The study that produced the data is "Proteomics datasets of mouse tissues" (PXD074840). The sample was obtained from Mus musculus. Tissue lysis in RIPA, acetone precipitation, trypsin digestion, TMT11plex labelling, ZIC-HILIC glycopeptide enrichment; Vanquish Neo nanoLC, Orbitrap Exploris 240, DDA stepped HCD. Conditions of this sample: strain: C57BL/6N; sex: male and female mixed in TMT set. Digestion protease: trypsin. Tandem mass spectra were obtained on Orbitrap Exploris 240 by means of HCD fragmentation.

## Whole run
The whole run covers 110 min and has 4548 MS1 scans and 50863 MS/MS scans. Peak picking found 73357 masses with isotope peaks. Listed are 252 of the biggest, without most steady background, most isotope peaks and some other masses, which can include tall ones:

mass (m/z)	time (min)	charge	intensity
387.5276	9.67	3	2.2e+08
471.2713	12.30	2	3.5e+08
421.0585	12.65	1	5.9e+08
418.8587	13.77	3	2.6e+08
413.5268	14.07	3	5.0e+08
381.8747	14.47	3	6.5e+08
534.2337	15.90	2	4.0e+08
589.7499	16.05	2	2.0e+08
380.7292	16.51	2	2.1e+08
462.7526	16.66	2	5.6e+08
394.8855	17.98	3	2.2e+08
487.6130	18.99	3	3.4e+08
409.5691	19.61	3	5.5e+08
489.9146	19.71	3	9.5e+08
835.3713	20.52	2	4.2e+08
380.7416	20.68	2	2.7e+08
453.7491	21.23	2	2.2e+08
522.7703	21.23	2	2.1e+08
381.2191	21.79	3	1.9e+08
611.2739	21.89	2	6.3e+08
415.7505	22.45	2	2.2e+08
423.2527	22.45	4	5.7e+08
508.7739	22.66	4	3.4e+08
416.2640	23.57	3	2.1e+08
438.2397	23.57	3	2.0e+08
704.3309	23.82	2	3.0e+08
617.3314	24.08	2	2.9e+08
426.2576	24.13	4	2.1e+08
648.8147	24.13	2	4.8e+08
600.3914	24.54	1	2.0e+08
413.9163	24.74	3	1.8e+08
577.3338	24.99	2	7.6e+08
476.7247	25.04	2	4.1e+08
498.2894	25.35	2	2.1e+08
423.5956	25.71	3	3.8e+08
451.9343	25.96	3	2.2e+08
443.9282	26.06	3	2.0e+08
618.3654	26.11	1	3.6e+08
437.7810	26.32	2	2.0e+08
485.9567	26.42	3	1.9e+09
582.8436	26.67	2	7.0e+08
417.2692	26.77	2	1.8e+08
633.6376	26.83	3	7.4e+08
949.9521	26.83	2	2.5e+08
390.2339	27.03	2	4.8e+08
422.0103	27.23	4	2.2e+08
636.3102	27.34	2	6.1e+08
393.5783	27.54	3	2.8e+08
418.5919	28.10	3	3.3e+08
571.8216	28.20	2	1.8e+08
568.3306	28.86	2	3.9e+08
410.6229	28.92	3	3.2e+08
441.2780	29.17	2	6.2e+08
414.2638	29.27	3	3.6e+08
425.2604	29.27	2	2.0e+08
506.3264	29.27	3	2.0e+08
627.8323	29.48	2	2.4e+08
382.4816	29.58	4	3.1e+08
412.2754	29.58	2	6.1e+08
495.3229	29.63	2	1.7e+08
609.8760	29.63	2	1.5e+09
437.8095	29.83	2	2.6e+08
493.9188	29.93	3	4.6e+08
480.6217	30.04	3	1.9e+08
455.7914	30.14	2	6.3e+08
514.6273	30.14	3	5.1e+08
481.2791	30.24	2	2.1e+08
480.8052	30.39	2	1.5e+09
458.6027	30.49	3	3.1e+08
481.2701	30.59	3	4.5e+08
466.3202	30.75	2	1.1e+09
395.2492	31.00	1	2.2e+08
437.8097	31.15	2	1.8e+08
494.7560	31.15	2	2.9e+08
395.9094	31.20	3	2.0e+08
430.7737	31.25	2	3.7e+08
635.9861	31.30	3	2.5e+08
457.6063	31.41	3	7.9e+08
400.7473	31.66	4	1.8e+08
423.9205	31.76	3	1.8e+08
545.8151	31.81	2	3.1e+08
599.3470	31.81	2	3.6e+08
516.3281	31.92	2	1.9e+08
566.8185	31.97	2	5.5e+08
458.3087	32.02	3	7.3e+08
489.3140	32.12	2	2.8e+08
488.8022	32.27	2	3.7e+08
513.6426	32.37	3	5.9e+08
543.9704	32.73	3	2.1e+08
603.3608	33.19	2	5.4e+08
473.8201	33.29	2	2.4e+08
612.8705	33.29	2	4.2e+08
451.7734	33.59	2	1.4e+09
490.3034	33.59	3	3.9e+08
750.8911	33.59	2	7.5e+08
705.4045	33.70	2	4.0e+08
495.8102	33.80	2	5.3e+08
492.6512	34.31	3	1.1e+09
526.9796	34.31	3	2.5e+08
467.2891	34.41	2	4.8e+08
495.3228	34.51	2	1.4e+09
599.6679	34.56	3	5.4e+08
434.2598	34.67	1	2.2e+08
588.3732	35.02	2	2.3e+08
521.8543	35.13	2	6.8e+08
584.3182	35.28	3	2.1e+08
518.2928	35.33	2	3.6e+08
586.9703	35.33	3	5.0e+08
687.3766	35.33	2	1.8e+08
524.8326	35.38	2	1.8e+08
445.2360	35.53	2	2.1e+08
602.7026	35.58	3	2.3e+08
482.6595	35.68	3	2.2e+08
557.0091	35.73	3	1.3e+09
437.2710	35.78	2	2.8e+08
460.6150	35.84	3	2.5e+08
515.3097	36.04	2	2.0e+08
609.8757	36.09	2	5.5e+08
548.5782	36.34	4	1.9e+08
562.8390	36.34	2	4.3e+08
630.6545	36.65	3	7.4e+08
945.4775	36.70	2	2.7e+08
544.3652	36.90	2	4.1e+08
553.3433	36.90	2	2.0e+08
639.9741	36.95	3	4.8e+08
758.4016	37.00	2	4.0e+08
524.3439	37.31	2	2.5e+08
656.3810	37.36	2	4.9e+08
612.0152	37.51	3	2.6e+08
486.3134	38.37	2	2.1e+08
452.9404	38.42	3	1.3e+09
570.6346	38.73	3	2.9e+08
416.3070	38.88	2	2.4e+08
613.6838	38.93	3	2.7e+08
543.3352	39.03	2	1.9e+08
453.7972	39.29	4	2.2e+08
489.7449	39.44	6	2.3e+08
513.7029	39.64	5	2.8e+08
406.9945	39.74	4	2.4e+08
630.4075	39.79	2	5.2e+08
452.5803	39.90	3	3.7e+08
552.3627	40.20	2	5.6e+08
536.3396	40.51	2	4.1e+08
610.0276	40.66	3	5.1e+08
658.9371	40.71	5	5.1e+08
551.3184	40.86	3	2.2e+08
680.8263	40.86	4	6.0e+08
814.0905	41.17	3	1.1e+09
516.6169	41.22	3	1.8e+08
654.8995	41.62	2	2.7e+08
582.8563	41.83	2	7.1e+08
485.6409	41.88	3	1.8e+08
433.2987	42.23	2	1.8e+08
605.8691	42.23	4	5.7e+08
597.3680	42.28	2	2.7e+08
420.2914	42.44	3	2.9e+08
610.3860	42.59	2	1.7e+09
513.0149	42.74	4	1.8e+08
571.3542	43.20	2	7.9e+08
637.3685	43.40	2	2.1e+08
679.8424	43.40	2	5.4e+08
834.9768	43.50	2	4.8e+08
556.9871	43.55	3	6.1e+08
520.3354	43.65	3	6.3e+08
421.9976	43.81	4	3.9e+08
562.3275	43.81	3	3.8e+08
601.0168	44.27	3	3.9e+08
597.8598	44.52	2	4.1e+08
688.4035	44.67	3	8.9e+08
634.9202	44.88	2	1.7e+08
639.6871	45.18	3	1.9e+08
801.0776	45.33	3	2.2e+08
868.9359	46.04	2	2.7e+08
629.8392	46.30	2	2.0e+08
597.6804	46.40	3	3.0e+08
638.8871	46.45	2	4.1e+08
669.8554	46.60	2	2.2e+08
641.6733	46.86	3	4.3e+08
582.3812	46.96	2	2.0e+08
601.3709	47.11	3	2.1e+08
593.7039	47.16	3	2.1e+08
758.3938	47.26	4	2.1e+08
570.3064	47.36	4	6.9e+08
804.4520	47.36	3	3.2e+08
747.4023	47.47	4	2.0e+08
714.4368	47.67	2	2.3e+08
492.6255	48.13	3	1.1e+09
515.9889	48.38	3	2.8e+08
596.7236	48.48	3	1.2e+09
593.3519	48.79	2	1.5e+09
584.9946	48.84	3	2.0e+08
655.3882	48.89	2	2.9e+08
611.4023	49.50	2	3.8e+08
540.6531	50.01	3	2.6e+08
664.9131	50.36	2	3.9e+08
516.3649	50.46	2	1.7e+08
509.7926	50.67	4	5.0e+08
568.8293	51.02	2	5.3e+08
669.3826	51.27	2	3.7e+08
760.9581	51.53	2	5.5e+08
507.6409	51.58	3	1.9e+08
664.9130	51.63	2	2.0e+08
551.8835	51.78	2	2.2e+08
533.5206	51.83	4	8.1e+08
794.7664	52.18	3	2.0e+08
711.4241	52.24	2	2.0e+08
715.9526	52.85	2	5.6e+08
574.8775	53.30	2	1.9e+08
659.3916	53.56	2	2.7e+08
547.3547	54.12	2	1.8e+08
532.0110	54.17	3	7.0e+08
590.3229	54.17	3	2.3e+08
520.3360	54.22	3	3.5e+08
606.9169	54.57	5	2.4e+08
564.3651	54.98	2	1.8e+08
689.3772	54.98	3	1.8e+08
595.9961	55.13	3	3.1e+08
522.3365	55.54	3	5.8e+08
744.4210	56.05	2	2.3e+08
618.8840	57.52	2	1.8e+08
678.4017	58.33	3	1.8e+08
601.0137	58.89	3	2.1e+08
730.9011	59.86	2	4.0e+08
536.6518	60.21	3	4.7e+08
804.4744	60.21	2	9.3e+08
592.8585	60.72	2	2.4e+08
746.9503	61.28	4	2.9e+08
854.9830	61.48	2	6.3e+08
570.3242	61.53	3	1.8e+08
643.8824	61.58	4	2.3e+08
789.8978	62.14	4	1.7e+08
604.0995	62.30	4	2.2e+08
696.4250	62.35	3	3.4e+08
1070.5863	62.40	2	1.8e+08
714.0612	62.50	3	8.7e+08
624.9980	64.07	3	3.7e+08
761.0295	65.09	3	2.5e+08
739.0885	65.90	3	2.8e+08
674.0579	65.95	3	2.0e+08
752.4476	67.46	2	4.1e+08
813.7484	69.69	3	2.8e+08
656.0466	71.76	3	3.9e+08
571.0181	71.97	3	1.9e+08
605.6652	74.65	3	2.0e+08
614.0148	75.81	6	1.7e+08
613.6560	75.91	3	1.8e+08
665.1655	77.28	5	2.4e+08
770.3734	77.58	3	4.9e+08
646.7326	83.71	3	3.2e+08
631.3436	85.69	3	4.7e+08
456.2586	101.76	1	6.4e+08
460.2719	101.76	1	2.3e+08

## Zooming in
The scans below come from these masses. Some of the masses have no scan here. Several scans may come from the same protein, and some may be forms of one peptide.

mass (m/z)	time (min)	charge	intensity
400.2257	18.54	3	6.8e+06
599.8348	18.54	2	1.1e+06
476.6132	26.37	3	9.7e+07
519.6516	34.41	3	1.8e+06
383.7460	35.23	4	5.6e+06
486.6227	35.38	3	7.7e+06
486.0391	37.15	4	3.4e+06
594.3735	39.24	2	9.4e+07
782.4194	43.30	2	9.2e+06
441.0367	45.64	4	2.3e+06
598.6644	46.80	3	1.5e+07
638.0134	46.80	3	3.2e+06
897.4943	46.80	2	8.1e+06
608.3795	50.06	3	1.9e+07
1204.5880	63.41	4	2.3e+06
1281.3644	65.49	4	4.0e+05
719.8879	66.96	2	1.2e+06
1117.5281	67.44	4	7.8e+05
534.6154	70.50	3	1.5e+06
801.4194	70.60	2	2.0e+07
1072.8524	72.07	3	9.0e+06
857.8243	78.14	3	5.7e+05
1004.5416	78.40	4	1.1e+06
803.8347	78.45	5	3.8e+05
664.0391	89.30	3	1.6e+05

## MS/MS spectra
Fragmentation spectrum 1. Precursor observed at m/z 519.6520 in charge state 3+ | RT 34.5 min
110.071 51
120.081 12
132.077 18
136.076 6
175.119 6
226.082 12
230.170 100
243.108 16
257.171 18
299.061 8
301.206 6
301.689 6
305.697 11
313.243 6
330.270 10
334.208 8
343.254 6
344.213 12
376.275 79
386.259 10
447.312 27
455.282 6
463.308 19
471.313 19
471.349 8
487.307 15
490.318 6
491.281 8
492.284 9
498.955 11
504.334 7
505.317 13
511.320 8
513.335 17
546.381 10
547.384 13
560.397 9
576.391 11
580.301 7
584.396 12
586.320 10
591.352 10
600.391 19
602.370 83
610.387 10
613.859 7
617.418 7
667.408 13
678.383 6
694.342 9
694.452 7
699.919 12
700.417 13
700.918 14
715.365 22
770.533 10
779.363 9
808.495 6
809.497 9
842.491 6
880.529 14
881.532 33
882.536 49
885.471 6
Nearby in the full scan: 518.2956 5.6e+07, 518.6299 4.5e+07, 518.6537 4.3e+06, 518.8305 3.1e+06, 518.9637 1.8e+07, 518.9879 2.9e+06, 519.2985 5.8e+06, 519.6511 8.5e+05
First choice: NQLK(tmt)ELPEK(tmt)
Probability: 0.99
From: Decorin (Dcn, P28654)
Ion assignments:
376.275  y1 +K(tmt)
505.317  y2 +E
602.370  y3 +P
301.689  y3²⁺
243.108  b2 +NQ
842.491  b5 +LK(tmt)E
487.307  y2-H2O
226.082  b2-NH3
600.391  internal LK(tmt)E
230.170  cleaved tag

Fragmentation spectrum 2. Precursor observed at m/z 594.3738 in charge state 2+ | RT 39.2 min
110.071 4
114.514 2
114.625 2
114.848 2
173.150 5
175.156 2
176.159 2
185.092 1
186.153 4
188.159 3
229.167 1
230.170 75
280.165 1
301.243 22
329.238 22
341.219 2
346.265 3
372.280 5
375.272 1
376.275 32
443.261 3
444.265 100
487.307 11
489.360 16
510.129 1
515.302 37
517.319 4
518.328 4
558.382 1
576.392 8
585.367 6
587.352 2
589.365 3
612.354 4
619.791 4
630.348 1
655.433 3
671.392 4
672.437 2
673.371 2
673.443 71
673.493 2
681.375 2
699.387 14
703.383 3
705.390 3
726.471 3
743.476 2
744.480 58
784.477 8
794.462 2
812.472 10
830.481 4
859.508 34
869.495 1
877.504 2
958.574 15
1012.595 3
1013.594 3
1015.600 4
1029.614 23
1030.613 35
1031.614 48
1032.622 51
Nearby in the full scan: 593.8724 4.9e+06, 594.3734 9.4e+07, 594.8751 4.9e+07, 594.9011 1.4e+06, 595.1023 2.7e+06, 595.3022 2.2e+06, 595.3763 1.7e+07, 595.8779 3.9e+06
First choice: (tmt)-VDAPSLK(tmt)
Probability: 0.99
From: Decorin (Dcn, P28654)
Ion assignments:
376.275  y1 +K(tmt)
489.360  y2 +L
576.392  y3 +S
673.443  y4 +P
744.480  y5 +A
859.508  y6 +D
329.238  b1 +(tmt)-V
444.265  b2 +D
515.302  b3 +A
612.354  b4 +P
699.387  b5 +S
812.472  b6 +L
558.382  y3-H2O
655.433  y4-H2O
726.471  y5-H2O
681.375  b5-H2O
794.462  b6-H2O
301.243  a1
487.307  a3
671.392  a5
784.477  a6
585.367  precursor-H2O²⁺
185.092  internal PS
230.170  cleaved tag

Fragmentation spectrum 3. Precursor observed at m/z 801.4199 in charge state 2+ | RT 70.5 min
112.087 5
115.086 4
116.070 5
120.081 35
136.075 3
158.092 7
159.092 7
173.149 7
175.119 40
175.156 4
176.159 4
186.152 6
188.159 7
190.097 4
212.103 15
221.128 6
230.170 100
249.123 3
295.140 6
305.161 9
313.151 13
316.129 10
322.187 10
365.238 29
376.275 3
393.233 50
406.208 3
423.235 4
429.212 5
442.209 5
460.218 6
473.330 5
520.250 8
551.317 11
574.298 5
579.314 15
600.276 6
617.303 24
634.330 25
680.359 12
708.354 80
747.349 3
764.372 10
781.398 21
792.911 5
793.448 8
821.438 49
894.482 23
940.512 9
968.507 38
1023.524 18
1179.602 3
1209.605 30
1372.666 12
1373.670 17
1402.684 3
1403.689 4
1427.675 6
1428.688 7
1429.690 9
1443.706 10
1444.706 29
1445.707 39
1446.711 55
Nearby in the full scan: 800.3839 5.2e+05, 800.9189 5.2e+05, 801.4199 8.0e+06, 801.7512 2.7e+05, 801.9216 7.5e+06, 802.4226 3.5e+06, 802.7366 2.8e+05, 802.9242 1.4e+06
First choice: (tmt)-YWEIFPNTFR
Probability: 0.99
From: Decorin (Dcn, P28654)
Ion assignments:
175.119  y1 +R
322.187  y2 +F
423.235  y3 +T
634.330  y5 +PN
781.398  y6 +F
894.482  y7 +I
1023.524  y8 +E
1209.605  y9 +W
393.233  b1 +(tmt)-Y
579.314  b2 +W
708.354  b3 +E
821.438  b4 +I
968.507  b5 +F
1179.602  b7 +PN
158.092  y1-NH3
305.161  y2-NH3
406.208  y3-NH3
520.250  y4-NH3
617.303  y5-NH3
764.372  y6-NH3
365.238  a1
551.317  a2
680.359  a3
793.448  a4
940.512  a5
792.911  precursor-NH3²⁺
212.103  internal PN
221.128  internal TF-CO
249.123  internal TF
295.140  internal PNT-H2O
313.151  internal PNT
316.129  internal WE
429.212  internal WEI
460.218  internal FPNT
112.087  Imm-R-NH3
120.081  Imm-F
136.075  Imm-Y
159.092  Imm-W
230.170  cleaved tag

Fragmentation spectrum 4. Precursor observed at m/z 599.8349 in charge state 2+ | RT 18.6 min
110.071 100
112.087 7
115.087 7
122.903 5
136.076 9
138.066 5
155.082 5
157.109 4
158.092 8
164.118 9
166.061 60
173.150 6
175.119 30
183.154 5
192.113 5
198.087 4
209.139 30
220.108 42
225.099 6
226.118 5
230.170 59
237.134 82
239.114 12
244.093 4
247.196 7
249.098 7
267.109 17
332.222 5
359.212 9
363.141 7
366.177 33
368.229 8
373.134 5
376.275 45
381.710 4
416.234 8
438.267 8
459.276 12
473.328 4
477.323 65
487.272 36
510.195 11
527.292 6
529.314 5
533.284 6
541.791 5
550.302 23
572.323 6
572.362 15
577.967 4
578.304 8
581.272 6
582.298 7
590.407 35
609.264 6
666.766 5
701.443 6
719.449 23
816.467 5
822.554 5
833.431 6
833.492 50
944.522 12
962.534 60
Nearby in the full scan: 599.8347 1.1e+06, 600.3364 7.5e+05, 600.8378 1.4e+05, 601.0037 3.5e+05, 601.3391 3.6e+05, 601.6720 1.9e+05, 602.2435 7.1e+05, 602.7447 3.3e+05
First choice: VHENEITK(tmt)
Probability: 0.99
From: Decorin (Dcn, P28654)
Ion assignments:
376.275  y1 +K(tmt)
477.323  y2 +T
590.407  y3 +I
719.449  y4 +E
833.492  y5 +N
962.534  y6 +E
550.302  y7²⁺ +H
237.134  b2 +VH
366.177  b3 +E
609.264  b5 +NE
701.443  y4-H2O
816.467  y5-NH3
944.522  y6-H2O
541.791  y7-NH3²⁺
209.139  a2
239.114  internal HE-CO
244.093  internal EN
249.098  internal HE-H2O
267.109  internal HE
373.134  internal ENE
510.195  internal HENE
110.071  Imm-H
230.170  cleaved tag

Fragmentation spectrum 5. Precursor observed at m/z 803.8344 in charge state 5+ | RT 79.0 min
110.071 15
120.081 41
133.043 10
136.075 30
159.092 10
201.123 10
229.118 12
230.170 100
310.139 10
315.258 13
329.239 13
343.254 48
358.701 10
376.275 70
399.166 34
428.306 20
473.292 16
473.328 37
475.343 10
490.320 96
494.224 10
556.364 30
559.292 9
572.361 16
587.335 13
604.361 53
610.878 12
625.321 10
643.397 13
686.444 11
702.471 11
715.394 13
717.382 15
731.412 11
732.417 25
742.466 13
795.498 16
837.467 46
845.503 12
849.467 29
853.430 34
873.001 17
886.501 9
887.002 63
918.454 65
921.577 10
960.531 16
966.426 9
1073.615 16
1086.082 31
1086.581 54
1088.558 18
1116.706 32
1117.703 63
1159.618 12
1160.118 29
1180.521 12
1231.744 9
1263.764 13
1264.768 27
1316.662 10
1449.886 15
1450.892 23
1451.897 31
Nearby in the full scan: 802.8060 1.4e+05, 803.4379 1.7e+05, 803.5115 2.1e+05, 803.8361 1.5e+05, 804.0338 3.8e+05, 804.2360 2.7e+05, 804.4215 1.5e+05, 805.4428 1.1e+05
First choice: (tmt)-VVQC(cam)SDLGLDK(tmt)VPWDFPPDTTLLDLQNNK(tmt)
Probability: 0.99
From: Decorin (Dcn, P28654)
Ion assignments:
376.275  y1 +K(tmt)
490.320  y2 +N
604.361  y3 +N
732.417  y4 +Q
845.503  y5 +L
960.531  y6 +D
1073.615  y7 +L
849.467  y13²⁺
329.239  b1 +(tmt)-V
428.306  b2 +V
556.364  b3 +Q
918.454  b6 +C(cam)SD
1088.558  b8 +LG
1316.662  b10 +LD
837.467  b11²⁺ +K(tmt)
887.002  b12²⁺ +V
1086.082  b15²⁺ +PWD
1159.618  b16²⁺ +F
473.292  y2-NH3
587.335  y3-NH3
715.394  y4-NH3
201.123  internal DL-CO
229.118  internal DL
310.139  internal PPD
399.166  internal PWD
572.361  internal DK(tmt)V
625.321  internal PPDTTL
643.397  internal GLDK(tmt)
120.081  Imm-F
133.043  Imm-C(cam)
159.092  Imm-W
230.170  cleaved tag
1086.581  b15²⁺ 13C
1160.118  b16²⁺ 13C

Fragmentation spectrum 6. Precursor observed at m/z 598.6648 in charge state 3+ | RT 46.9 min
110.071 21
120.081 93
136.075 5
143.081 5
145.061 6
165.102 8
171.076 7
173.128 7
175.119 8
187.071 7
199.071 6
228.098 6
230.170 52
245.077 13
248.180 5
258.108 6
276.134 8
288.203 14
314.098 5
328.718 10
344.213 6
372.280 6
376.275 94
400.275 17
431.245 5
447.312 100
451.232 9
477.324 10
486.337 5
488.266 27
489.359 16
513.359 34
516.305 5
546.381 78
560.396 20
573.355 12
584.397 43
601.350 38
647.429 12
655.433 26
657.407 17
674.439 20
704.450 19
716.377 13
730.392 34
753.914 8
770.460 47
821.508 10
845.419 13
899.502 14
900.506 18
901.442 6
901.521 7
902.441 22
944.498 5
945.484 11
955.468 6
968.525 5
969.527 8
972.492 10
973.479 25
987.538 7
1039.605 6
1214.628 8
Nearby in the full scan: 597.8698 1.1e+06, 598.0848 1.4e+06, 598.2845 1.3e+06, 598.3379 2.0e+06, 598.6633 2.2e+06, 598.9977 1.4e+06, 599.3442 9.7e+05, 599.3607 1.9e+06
First choice: (tmt)-NSGIEN(deam)GAFQGLK(tmt)
Probability: 0.99
From: Decorin (Dcn, P28654)
Ion assignments:
376.275  y1 +K(tmt)
489.359  y2 +L
546.381  y3 +G
674.439  y4 +Q
821.508  y5 +F
344.213  b1 +(tmt)-N
431.245  b2 +S
488.266  b3 +G
601.350  b4 +I
730.392  b5 +E
845.419  b6 +N(deam)
902.441  b7 +G
973.479  b8 +A
657.407  y4-NH3
955.468  b8-H2O
573.355  a4
945.484  a8
145.061  internal SG
245.077  internal EN(deam)
276.134  internal FQ
120.081  Imm-F
230.170  cleaved tag

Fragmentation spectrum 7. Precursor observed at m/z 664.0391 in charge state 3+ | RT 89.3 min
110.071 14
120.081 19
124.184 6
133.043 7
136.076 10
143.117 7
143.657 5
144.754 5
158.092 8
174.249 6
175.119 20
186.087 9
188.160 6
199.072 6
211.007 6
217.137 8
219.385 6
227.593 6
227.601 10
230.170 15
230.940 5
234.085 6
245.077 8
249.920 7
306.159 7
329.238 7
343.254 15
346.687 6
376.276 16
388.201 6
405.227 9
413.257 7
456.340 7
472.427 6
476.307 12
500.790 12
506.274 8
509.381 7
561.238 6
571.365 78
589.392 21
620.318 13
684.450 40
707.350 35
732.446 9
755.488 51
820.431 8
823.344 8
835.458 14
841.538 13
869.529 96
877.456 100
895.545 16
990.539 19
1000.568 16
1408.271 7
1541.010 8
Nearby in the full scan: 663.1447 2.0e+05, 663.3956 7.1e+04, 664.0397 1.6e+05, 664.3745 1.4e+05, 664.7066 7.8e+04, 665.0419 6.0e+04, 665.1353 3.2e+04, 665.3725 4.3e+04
First choice: (tmt)-ILDIANMLGLSNTVMR
Probability: 0.99
From: Golgi SNAP receptor complex member 2 (Gosr2, O35166)
Ion assignments:
175.119  y1 +R
306.159  y2 +M
405.227  y3 +V
506.274  y4 +T
620.318  y5 +N
707.350  y6 +S
820.431  y7 +L
877.456  y8 +G
990.539  y9 +L
343.254  b1 +(tmt)-I
456.340  b2 +L
571.365  b3 +D
684.450  b4 +I
755.488  b5 +A
869.529  b6 +N
1000.568  b7 +M
158.092  y1-NH3
388.201  y3-NH3
841.538  a6
186.087  internal AN
230.170  cleaved tag

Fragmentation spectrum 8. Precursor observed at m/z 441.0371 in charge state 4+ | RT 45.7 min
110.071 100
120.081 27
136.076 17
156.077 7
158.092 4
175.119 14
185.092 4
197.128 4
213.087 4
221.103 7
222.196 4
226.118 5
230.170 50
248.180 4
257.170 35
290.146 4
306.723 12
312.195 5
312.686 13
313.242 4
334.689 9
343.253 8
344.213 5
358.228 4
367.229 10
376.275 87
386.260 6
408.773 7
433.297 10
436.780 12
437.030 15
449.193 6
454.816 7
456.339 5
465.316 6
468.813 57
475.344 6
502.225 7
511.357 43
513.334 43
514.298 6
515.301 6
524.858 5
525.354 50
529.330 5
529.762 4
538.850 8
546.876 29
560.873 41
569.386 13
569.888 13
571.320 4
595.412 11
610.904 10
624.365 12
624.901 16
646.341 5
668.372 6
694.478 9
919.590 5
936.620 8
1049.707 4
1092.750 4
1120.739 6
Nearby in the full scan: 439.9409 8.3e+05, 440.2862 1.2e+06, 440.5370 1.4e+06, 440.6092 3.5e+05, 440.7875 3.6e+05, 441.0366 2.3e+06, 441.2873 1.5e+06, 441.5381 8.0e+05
First choice: (tmt)-LLRVPAGLAQHK(tmt)
Probability: 0.99
From: Decorin (Dcn, P28654)
Ion assignments:
376.275  y1 +K(tmt)
513.334  y2 +H
257.170  y2²⁺
343.253  b1 +(tmt)-L
456.339  b2 +L
306.723  b3²⁺ +R
936.620  b7
468.813  b7²⁺
1049.707  b8 +L
525.354  b8²⁺
1120.739  b9 +A
560.873  b9²⁺
624.901  b10²⁺ +Q
624.365  y3-NH3
312.686  y3-NH3²⁺
595.412  b3-NH3
694.478  b4-NH3
919.590  b7-NH3
1092.750  a9
436.780  precursor-NH3⁴⁺
197.128  internal VP
226.118  internal PAG
110.071  Imm-H
230.170  cleaved tag
437.030  precursor-NH3⁴⁺ 13C

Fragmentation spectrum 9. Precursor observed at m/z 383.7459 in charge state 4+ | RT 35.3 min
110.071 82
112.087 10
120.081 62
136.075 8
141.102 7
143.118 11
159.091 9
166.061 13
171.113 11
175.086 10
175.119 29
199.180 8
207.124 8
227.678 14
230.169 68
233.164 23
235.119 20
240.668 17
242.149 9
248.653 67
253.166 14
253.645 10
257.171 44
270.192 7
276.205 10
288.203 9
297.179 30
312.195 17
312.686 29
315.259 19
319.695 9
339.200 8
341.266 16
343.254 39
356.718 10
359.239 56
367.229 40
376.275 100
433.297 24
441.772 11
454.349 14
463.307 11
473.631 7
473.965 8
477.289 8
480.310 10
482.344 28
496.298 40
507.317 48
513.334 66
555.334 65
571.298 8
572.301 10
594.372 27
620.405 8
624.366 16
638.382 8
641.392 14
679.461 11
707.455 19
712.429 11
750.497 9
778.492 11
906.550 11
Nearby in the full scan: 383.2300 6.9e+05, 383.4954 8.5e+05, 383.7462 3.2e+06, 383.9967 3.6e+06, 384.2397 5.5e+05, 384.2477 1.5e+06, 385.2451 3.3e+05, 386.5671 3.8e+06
Compared with scan 8, the neutral mass is about 229.16 Da lighter. The peaks in common include that scan's y1, y2 and y2²⁺. Moved by the same mass: scan 8's b7 to 707.455.
First choice: LLRVPAGLAQHK(tmt)
Probability: 0.98
From: Decorin (Dcn, P28654)
Ion assignments:
376.275  y1 +K(tmt)
513.334  y2 +H
257.171  y2²⁺
641.392  y3 +Q
712.429  y4 +A
356.718  y4²⁺
441.772  y6²⁺ +GL
477.289  y7²⁺ +A
473.631  y11³⁺
482.344  b4
707.455  b7 +PAG
624.366  y3-NH3
312.686  y3-NH3²⁺
233.164  b4-NH3²⁺
199.180  a2
454.349  a4
679.461  a7
143.118  internal GL-CO
171.113  internal GL
242.149  internal AGL
270.192  internal LR
339.200  internal PAGL
110.071  Imm-H
112.087  Imm-R-NH3
230.169  cleaved tag
473.965  y11³⁺ 13C

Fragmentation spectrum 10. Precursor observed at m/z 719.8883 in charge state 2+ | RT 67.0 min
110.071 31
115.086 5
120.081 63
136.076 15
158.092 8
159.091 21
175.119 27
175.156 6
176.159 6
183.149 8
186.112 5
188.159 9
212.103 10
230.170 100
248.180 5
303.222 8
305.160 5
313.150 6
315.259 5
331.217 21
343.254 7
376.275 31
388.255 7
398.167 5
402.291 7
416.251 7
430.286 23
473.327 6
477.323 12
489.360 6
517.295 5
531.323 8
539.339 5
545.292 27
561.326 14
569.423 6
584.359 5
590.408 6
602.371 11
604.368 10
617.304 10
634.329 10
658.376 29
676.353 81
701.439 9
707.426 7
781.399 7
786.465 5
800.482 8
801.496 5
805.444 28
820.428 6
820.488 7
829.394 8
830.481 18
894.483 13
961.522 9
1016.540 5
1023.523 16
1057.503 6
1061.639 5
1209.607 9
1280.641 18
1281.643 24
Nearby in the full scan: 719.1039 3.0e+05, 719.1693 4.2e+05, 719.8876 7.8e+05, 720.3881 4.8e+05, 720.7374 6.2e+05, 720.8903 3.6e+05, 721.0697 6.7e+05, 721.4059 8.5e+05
Compared with scan 3, this peptide measures about 163.06 Da lighter. Recurring here: scan 3's y1, y5, y6, y7 and y8. Shifted by that mass: that scan's b2 to 416.251 (b1 here), b3 to 545.292 (b2 here), b4 to 658.376 (b3 here), b5 to 805.444 (b4 here), b7 to 1016.540 (b6 here).
First choice: (tmt)-WEIFPNTFR
Probability: 0.99
From: Decorin (Dcn, P28654)
Ion assignments:
175.119  y1 +R
634.329  y5
781.399  y6 +F
894.483  y7 +I
1023.523  y8 +E
416.251  b1 +(tmt)-W
545.292  b2 +E
658.376  b3 +I
805.444  b4 +F
1016.540  b6 +PN
158.092  y1-NH3
305.160  y2-NH3
617.304  y5-NH3
388.255  a1
517.295  a2
313.150  internal PNT
120.081  Imm-F
159.091  Imm-W
230.170  cleaved tag

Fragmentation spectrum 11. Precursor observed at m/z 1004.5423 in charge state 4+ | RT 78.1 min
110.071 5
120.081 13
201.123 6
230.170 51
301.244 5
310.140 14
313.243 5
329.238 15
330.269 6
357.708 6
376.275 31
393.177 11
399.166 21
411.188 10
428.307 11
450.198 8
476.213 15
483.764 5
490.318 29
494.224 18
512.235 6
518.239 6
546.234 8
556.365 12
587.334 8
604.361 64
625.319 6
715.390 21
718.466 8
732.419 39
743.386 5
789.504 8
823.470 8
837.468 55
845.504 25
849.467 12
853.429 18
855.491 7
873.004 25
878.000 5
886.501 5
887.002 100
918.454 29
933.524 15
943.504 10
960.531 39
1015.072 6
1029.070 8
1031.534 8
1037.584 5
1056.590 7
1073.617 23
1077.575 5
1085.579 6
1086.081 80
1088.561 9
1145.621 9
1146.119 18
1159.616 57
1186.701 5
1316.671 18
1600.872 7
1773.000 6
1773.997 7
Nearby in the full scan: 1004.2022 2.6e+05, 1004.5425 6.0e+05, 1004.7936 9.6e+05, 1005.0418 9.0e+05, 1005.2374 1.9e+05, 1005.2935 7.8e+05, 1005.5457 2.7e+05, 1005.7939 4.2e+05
The same neutral mass as scan 5, at another charge. Recurring here: that scan's y1, y2, y3, y4, y5, y6, y7 and y13²⁺.
First choice: (tmt)-VVQC(cam)SDLGLDK(tmt)VPWDFPPDTTLLDLQNNK(tmt)
Probability: 0.99
From: Decorin (Dcn, P28654)
Ion assignments:
376.275  y1 +K(tmt)
490.318  y2 +N
604.361  y3 +N
732.419  y4 +Q
845.504  y5 +L
960.531  y6 +D
1073.617  y7 +L
1186.701  y8 +L
1600.872  y12
849.467  y13²⁺ +P
329.238  b1 +(tmt)-V
428.307  b2 +V
556.365  b3 +Q
918.454  b6 +C(cam)SD
1031.534  b7 +L
1088.561  b8 +G
1316.671  b10 +LD
837.468  b11²⁺ +K(tmt)
1773.000  b12 +V
887.002  b12²⁺
1086.081  b15²⁺ +PWD
1159.616  b16²⁺ +F
587.334  y3-NH3
715.390  y4-NH3
943.504  y6-NH3
1056.590  y7-NH3
878.000  b12-H2O²⁺
1077.575  b15-NH3²⁺
301.244  a1
310.140  internal PPD
399.166  internal PWD
411.188  internal PPDT
512.235  internal PPDTT
546.234  internal PWDF
625.319  internal PPDTTL
120.081  Imm-F
230.170  cleaved tag
1773.997  b12 13C

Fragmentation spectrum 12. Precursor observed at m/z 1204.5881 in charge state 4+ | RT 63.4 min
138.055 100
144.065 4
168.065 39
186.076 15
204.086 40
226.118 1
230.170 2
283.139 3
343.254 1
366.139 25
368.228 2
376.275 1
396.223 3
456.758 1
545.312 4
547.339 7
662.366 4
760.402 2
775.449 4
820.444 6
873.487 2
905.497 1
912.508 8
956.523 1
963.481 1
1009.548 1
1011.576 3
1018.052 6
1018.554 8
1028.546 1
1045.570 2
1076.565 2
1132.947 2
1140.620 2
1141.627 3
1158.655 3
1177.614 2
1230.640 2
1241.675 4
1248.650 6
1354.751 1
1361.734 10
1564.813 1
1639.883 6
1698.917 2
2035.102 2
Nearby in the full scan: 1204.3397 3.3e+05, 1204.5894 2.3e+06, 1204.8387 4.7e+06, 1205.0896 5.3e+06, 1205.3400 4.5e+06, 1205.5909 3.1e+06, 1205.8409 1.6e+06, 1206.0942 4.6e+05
First choice: unassigned

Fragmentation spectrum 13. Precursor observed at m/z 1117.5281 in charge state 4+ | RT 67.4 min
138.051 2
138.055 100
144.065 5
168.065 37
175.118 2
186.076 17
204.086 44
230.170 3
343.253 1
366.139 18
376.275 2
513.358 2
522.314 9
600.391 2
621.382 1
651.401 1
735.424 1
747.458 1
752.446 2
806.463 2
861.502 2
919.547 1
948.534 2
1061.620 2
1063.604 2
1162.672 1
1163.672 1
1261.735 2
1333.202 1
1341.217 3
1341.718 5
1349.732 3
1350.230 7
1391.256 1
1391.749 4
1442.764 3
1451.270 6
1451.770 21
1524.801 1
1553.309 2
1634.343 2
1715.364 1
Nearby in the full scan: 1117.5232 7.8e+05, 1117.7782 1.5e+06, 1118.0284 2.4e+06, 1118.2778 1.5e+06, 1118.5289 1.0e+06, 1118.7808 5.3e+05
First choice: (tmt)-LGLSFNSITVMENGSLANVPHLR plus an N-glycan near 1769 Da; its composition is open
Probability: 0.90
From: Decorin (Dcn, P28654)
Ion assignments:
175.118  y1 +R
522.314  y4 +PHL
621.382  y5 +V
735.424  y6 +N
806.463  y7 +A
919.547  y8 +L
1063.604  y10 +GS
343.253  b1 +(tmt)-L
513.358  b3 +GL
600.391  b4 +S
747.458  b5 +F
861.502  b6 +N
948.534  b7 +S
1061.620  b8 +I
1162.672  b9 +T
1261.735  b10 +V
138.055  oxonium HexNAc fragment
144.065  oxonium HexNAc fragment
168.065  oxonium HexNAc-2H2O
186.076  oxonium HexNAc-H2O
204.086  oxonium HexNAc
366.139  oxonium HexHexNAc
1349.732  Y0²⁺
1451.270  Y1²⁺
230.170  cleaved tag
1163.672  b9 13C
1350.230  Y0²⁺ 13C
1451.770  Y1²⁺ 13C

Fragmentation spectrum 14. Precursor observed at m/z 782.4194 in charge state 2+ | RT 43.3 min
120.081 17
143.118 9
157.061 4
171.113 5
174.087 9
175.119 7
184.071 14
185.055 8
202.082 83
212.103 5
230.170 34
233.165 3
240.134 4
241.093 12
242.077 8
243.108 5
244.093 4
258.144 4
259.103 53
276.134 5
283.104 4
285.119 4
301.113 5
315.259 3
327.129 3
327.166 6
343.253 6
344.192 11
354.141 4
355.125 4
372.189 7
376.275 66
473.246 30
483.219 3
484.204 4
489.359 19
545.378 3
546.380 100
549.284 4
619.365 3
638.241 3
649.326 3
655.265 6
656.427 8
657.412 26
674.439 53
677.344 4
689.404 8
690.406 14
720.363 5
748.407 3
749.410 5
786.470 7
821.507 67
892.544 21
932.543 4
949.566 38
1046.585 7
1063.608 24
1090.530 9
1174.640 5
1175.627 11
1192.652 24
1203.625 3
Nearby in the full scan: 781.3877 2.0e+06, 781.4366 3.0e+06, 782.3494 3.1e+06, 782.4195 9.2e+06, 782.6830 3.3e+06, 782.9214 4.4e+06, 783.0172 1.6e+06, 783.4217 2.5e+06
Against scan 6, this peptide measures about 230.15 Da lighter. Shared peaks include that scan's y1, y2, y3, y4 and y5.
First choice: NSGIENGAFQGLK(tmt)
Probability: 0.99
From: Decorin (Dcn, P28654)
Ion assignments:
376.275  y1 +K(tmt)
489.359  y2 +L
546.380  y3 +G
674.439  y4 +Q
821.507  y5 +F
892.544  y6 +A
949.566  y7 +G
1063.608  y8 +N
1192.652  y9 +E
202.082  b2 +NS
259.103  b3 +G
372.189  b4 +I
656.427  y4-H2O
657.412  y4-NH3
932.543  y7-NH3
1046.585  y8-NH3
1174.640  y9-H2O
1175.627  y9-NH3
184.071  b2-H2O
185.055  b2-NH3
241.093  b3-H2O
242.077  b3-NH3
483.219  b5-H2O
484.204  b5-NH3
655.265  b7-NH3
174.087  a2
344.192  a4
143.118  internal GI-CO
171.113  internal GI
240.134  internal SGI-H2O
243.108  internal NGA
244.093  internal EN
258.144  internal SGI
276.134  internal FQ
283.104  internal ENG-H2O
301.113  internal ENG
120.081  Imm-F
230.170  cleaved tag

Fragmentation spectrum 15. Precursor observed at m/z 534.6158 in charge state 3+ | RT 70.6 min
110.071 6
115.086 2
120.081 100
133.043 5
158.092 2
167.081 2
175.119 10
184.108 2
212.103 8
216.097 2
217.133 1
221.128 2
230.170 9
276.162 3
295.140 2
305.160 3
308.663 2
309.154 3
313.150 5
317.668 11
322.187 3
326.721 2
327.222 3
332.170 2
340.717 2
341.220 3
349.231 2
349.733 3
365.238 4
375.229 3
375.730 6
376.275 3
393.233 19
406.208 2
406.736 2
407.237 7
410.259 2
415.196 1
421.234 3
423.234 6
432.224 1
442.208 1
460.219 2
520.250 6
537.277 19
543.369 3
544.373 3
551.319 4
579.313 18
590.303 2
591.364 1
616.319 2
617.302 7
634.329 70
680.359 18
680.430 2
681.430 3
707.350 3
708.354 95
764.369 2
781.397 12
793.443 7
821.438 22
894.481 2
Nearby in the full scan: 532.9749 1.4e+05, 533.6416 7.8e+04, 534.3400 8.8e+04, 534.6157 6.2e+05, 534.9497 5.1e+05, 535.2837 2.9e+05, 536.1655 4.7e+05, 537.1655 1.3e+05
The same neutral mass as scan 3, at another charge and at about the same time. Recurring here: scan 3's b3, b4, y1, y2, y3, y5, y6 and y7.
First choice: (tmt)-YWEIFPNTFR
Probability: 0.99
From: Decorin (Dcn, P28654)
Ion assignments:
175.119  y1 +R
322.187  y2 +F
423.234  y3 +T
537.277  y4 +N
634.329  y5 +P
317.668  y5²⁺
781.397  y6 +F
894.481  y7 +I
393.233  b1 +(tmt)-Y
579.313  b2 +W
708.354  b3 +E
821.438  b4 +I
158.092  y1-NH3
305.160  y2-NH3
406.208  y3-NH3
520.250  y4-NH3
616.319  y5-H2O
617.302  y5-NH3
308.663  y5-H2O²⁺
309.154  y5-NH3²⁺
764.369  y6-NH3
365.238  a1
551.319  a2
680.359  a3
793.443  a4
184.108  internal PN-CO
212.103  internal PN
216.097  internal NT
295.140  internal PNT-H2O
313.150  internal PNT
460.219  internal FPNT
120.081  Imm-F
230.170  cleaved tag

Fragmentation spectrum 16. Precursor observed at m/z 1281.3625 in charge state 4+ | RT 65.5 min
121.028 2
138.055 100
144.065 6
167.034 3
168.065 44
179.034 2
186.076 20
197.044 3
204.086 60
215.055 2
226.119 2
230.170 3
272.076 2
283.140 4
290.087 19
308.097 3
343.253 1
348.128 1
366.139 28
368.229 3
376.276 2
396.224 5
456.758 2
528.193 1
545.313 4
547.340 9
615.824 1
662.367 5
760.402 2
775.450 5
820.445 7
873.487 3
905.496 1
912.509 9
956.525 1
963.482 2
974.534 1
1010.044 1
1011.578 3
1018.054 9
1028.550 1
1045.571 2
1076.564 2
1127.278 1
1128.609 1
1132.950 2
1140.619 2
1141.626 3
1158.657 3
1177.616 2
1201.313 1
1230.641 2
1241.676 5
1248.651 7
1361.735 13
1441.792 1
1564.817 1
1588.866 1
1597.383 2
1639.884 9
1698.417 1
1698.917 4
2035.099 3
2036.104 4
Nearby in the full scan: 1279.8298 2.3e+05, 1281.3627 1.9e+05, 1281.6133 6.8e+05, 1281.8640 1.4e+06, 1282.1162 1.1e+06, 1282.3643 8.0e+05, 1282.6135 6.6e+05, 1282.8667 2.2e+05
First choice: not identified

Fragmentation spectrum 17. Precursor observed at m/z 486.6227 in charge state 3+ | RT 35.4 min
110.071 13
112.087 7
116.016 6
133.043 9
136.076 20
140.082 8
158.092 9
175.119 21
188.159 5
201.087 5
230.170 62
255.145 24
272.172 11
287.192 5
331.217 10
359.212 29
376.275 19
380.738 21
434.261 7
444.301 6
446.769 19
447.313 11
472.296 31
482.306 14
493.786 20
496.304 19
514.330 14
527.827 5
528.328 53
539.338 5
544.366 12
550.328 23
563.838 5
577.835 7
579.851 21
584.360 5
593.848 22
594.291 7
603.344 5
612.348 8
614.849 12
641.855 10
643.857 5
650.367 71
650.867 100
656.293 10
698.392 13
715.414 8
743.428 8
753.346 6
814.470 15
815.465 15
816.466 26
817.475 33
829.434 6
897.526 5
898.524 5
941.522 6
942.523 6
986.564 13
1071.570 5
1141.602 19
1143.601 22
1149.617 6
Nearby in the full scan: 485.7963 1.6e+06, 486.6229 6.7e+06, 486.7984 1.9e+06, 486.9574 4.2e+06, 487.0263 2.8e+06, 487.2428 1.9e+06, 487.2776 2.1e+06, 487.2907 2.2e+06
First choice: (tmt)-ELPEK(tmt)MPR
Probability: 0.99
From: Decorin (Dcn, P28654)
Ion assignments:
175.119  y1 +R
272.172  y2 +P
380.738  y4²⁺ +K(tmt)M
986.564  y6 +PE
493.786  y6²⁺
550.328  y7²⁺ +L
359.212  b1 +(tmt)-E
472.296  b2 +L
698.392  b4 +PE
528.328  b5²⁺ +K(tmt)
593.848  b6²⁺ +M
158.092  y1-NH3
255.145  y2-NH3
331.217  a1
444.301  a2
584.360  internal PEK(tmt)
112.087  Imm-R-NH3
230.170  cleaved tag

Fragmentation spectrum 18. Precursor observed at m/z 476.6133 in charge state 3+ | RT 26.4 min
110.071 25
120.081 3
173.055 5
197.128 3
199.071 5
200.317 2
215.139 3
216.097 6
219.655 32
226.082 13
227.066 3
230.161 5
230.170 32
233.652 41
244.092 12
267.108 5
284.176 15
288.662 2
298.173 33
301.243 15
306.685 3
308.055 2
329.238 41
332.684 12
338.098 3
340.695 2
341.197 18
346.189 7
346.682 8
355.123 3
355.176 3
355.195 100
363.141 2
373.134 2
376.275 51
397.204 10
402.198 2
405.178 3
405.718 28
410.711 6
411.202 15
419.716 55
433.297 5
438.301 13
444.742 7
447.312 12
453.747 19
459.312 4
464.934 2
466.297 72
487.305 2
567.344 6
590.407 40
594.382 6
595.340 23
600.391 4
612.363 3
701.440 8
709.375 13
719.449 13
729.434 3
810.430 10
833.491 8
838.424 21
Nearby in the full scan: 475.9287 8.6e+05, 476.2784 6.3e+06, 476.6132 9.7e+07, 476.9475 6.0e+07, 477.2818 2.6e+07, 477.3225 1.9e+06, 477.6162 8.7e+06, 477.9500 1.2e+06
Relative to scan 4, the neutral mass is about 229.16 Da heavier. The peaks in common include scan 4's y1, y3, y4 and y5. Shifted by that mass: that scan's b2 to 466.297, b3 to 595.340, b5 to 838.424.
First choice: (tmt)-VHENEITK(tmt)
Probability: 0.99
From: Decorin (Dcn, P28654)
Ion assignments:
376.275  y1 +K(tmt)
590.407  y3 +IT
719.449  y4 +E
833.491  y5 +N
329.238  b1 +(tmt)-V
466.297  b2 +H
233.652  b2²⁺
595.340  b3 +E
298.173  b3²⁺
709.375  b4 +N
355.195  b4²⁺
838.424  b5 +E
419.716  b5²⁺
459.312  y2-H2O
230.161  y2-H2O²⁺
701.440  y4-H2O
346.189  b4-H2O²⁺
346.682  b4-NH3²⁺
410.711  b5-H2O²⁺
411.202  b5-NH3²⁺
301.243  a1
438.301  a2
567.344  a3
810.430  a5
197.128  internal IT-H2O
215.139  internal IT
216.097  internal EN-CO
226.082  internal EN-H2O
244.092  internal EN
267.108  internal HE
355.123  internal ENE-H2O
373.134  internal ENE
110.071  Imm-H
230.170  cleaved tag

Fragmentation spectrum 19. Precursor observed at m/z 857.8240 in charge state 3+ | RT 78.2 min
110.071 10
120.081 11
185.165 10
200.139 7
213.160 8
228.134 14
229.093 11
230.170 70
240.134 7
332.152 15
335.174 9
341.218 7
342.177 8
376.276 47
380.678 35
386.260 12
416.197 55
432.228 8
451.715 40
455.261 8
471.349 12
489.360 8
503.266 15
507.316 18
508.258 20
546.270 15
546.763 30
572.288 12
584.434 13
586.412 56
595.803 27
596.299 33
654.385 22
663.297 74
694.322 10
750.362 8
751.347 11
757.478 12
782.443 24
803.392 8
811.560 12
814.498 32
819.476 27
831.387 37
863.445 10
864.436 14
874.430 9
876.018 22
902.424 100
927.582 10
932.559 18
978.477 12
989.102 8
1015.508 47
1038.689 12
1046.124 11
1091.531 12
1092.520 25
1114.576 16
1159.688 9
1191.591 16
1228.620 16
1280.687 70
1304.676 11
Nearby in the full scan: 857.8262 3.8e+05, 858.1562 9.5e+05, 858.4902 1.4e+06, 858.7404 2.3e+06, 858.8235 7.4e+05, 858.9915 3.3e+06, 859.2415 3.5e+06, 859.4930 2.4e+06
First choice: (tmt)-SDFNGLNNVLVIELGGNPLK(tmt)
Probability: 0.99
From: Decorin (Dcn, P28654)
Ion assignments:
376.276  y1 +K(tmt)
489.360  y2 +L
586.412  y3 +P
757.478  y5 +GN
814.498  y6 +G
927.582  y7 +L
432.228  b2 +(tmt)-SD
750.362  b5 +FNG
863.445  b6 +L
1091.531  b8 +NN
471.349  y2-H2O
120.081  Imm-F
230.170  cleaved tag
Probable co-eluting peptide: (tmt)-SGEC(cam)PAALVGGINLLLK(tmt)PNTSVQFMK(tmt) (4+, m/z 858.74): b3 503.266, y2 507.316, y3 654.385, b4 663.297, y4 782.443, b6 831.387, b7 902.424, b8 1015.508, b9 1114.576, b11 1228.620, y9 1280.687

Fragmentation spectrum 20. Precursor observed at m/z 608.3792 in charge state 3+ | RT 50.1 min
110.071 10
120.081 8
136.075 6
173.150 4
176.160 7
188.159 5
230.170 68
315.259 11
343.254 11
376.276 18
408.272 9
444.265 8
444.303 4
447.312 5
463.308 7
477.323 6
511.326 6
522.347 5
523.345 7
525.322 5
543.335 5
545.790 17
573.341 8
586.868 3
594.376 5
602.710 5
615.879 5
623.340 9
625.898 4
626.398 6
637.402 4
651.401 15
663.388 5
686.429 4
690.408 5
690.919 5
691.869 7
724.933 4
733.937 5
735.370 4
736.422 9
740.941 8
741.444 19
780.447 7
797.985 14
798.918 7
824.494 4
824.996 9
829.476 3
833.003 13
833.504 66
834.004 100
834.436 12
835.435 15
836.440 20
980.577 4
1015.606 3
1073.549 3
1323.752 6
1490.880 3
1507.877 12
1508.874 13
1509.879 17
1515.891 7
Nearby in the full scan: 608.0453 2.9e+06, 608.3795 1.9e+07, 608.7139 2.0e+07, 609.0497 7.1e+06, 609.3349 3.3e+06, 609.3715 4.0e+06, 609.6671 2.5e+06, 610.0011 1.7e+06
First choice: (tmt)-ITEIK(tmt)EGAFK(tmt)
Probability: 0.99
From: Decorin (Dcn, P28654)
Ion assignments:
376.276  y1 +K(tmt)
523.345  y2 +F
594.376  y3 +A
651.401  y4 +G
780.447  y5 +E
625.898  y7²⁺ +IK(tmt)
740.941  y9²⁺ +TE
343.254  b1 +(tmt)-I
444.303  b2 +T
573.341  b3 +E
686.429  b4 +I
522.347  b5²⁺ +K(tmt)
586.868  b6²⁺ +E
315.259  a1
602.710  precursor-NH3³⁺
120.081  Imm-F
230.170  cleaved tag
626.398  y7²⁺ 13C

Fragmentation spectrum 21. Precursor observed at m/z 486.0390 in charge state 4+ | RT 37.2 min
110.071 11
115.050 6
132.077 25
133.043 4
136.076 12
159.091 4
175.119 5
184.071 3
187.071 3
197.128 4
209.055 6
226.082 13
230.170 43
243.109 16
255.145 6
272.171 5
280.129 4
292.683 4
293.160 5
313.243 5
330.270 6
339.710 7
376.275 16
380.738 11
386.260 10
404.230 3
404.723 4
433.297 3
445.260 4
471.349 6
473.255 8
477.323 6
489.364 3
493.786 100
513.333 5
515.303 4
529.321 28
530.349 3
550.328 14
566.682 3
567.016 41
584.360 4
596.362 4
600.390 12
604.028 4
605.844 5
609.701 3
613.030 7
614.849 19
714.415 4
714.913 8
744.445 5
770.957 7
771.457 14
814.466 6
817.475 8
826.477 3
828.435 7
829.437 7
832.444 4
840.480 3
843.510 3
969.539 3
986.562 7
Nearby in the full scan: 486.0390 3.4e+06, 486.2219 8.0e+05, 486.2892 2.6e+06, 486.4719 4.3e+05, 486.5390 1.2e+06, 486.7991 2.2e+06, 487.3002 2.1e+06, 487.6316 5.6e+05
Against scan 1, the neutral mass is about 384.19 Da heavier. Recurring here: scan 1's b2. Shifted by that mass, divided by the ion's charge: scan 1's y3 to 986.562 (y6 here), y3²⁺ to 493.786 (y6²⁺ here).
First choice: NQLK(tmt)ELPEK(tmt)MPR
Probability: 0.99
From: Decorin (Dcn, P28654)
Ion assignments:
175.119  y1 +R
272.171  y2 +P
380.738  y4²⁺ +K(tmt)M
445.260  y5²⁺ +E
986.562  y6 +P
493.786  y6²⁺
550.328  y7²⁺ +L
614.849  y8²⁺ +E
529.321  y9³⁺ +K(tmt)
567.016  y10³⁺ +L
609.701  y11³⁺ +Q
243.109  b2 +NQ
255.145  y2-NH3
969.539  y6-NH3
605.844  y8-H2O²⁺
226.082  b2-NH3
826.477  b10-H2O²⁺
471.349  internal LK(tmt)
584.360  internal PEK(tmt)
600.390  internal LK(tmt)E
230.170  cleaved tag

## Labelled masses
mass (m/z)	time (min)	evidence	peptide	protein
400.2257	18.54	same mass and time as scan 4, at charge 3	VHENEITK(tmt)	Dcn
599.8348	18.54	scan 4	VHENEITK(tmt)	Dcn
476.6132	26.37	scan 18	(tmt)-VHENEITK(tmt)	Dcn
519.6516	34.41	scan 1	NQLK(tmt)ELPEK(tmt)	Dcn
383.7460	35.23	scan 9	LLRVPAGLAQHK(tmt)	Dcn
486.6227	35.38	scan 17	(tmt)-ELPEK(tmt)MPR	Dcn
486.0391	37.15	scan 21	NQLK(tmt)ELPEK(tmt)MPR	Dcn
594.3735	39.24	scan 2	(tmt)-VDAPSLK(tmt)	Dcn
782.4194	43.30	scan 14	NSGIENGAFQGLK(tmt)	Dcn
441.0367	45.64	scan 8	(tmt)-LLRVPAGLAQHK(tmt)	Dcn
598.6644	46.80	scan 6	(tmt)-NSGIEN(deam)GAFQGLK(tmt)	Dcn
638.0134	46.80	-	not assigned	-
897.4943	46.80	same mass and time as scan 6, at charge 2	(tmt)-NSGIEN(deam)GAFQGLK(tmt)	Dcn
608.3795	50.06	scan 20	(tmt)-ITEIK(tmt)EGAFK(tmt)	Dcn
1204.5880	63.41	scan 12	not assigned	-
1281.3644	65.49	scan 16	not assigned	-
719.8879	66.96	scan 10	(tmt)-WEIFPNTFR	Dcn
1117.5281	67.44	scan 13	(tmt)-LGLSFNSITVMENGSLANVPHLR with an N-glycan of about 1769 Da, composition not settled	Dcn
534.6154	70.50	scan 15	(tmt)-YWEIFPNTFR	Dcn
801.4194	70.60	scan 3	(tmt)-YWEIFPNTFR	Dcn
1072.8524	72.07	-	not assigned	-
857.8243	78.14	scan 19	(tmt)-SDFNGLNNVLVIELGGNPLK(tmt)	Dcn
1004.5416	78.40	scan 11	(tmt)-VVQC(cam)SDLGLDK(tmt)VPWDFPPDTTLLDLQNNK(tmt)	Dcn
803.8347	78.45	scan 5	(tmt)-VVQC(cam)SDLGLDK(tmt)VPWDFPPDTTLLDLQNNK(tmt)	Dcn
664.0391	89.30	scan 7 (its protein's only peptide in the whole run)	(tmt)-ILDIANMLGLSNTVMR	Gosr2 (rests on one peptide)

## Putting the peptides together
- Scans 1, 2, 3, 4, 5, 6, 8, 9, 10, 11, 13, 14, 15, 17, 18, 19, 20 and 21: 13 peptides of Decorin (Dcn, P28654). These scans cover residues 59-97, 134-145, 152-159, 163-195, 231-237, 245-267, 276-287 and 331-340 of its 354 residues.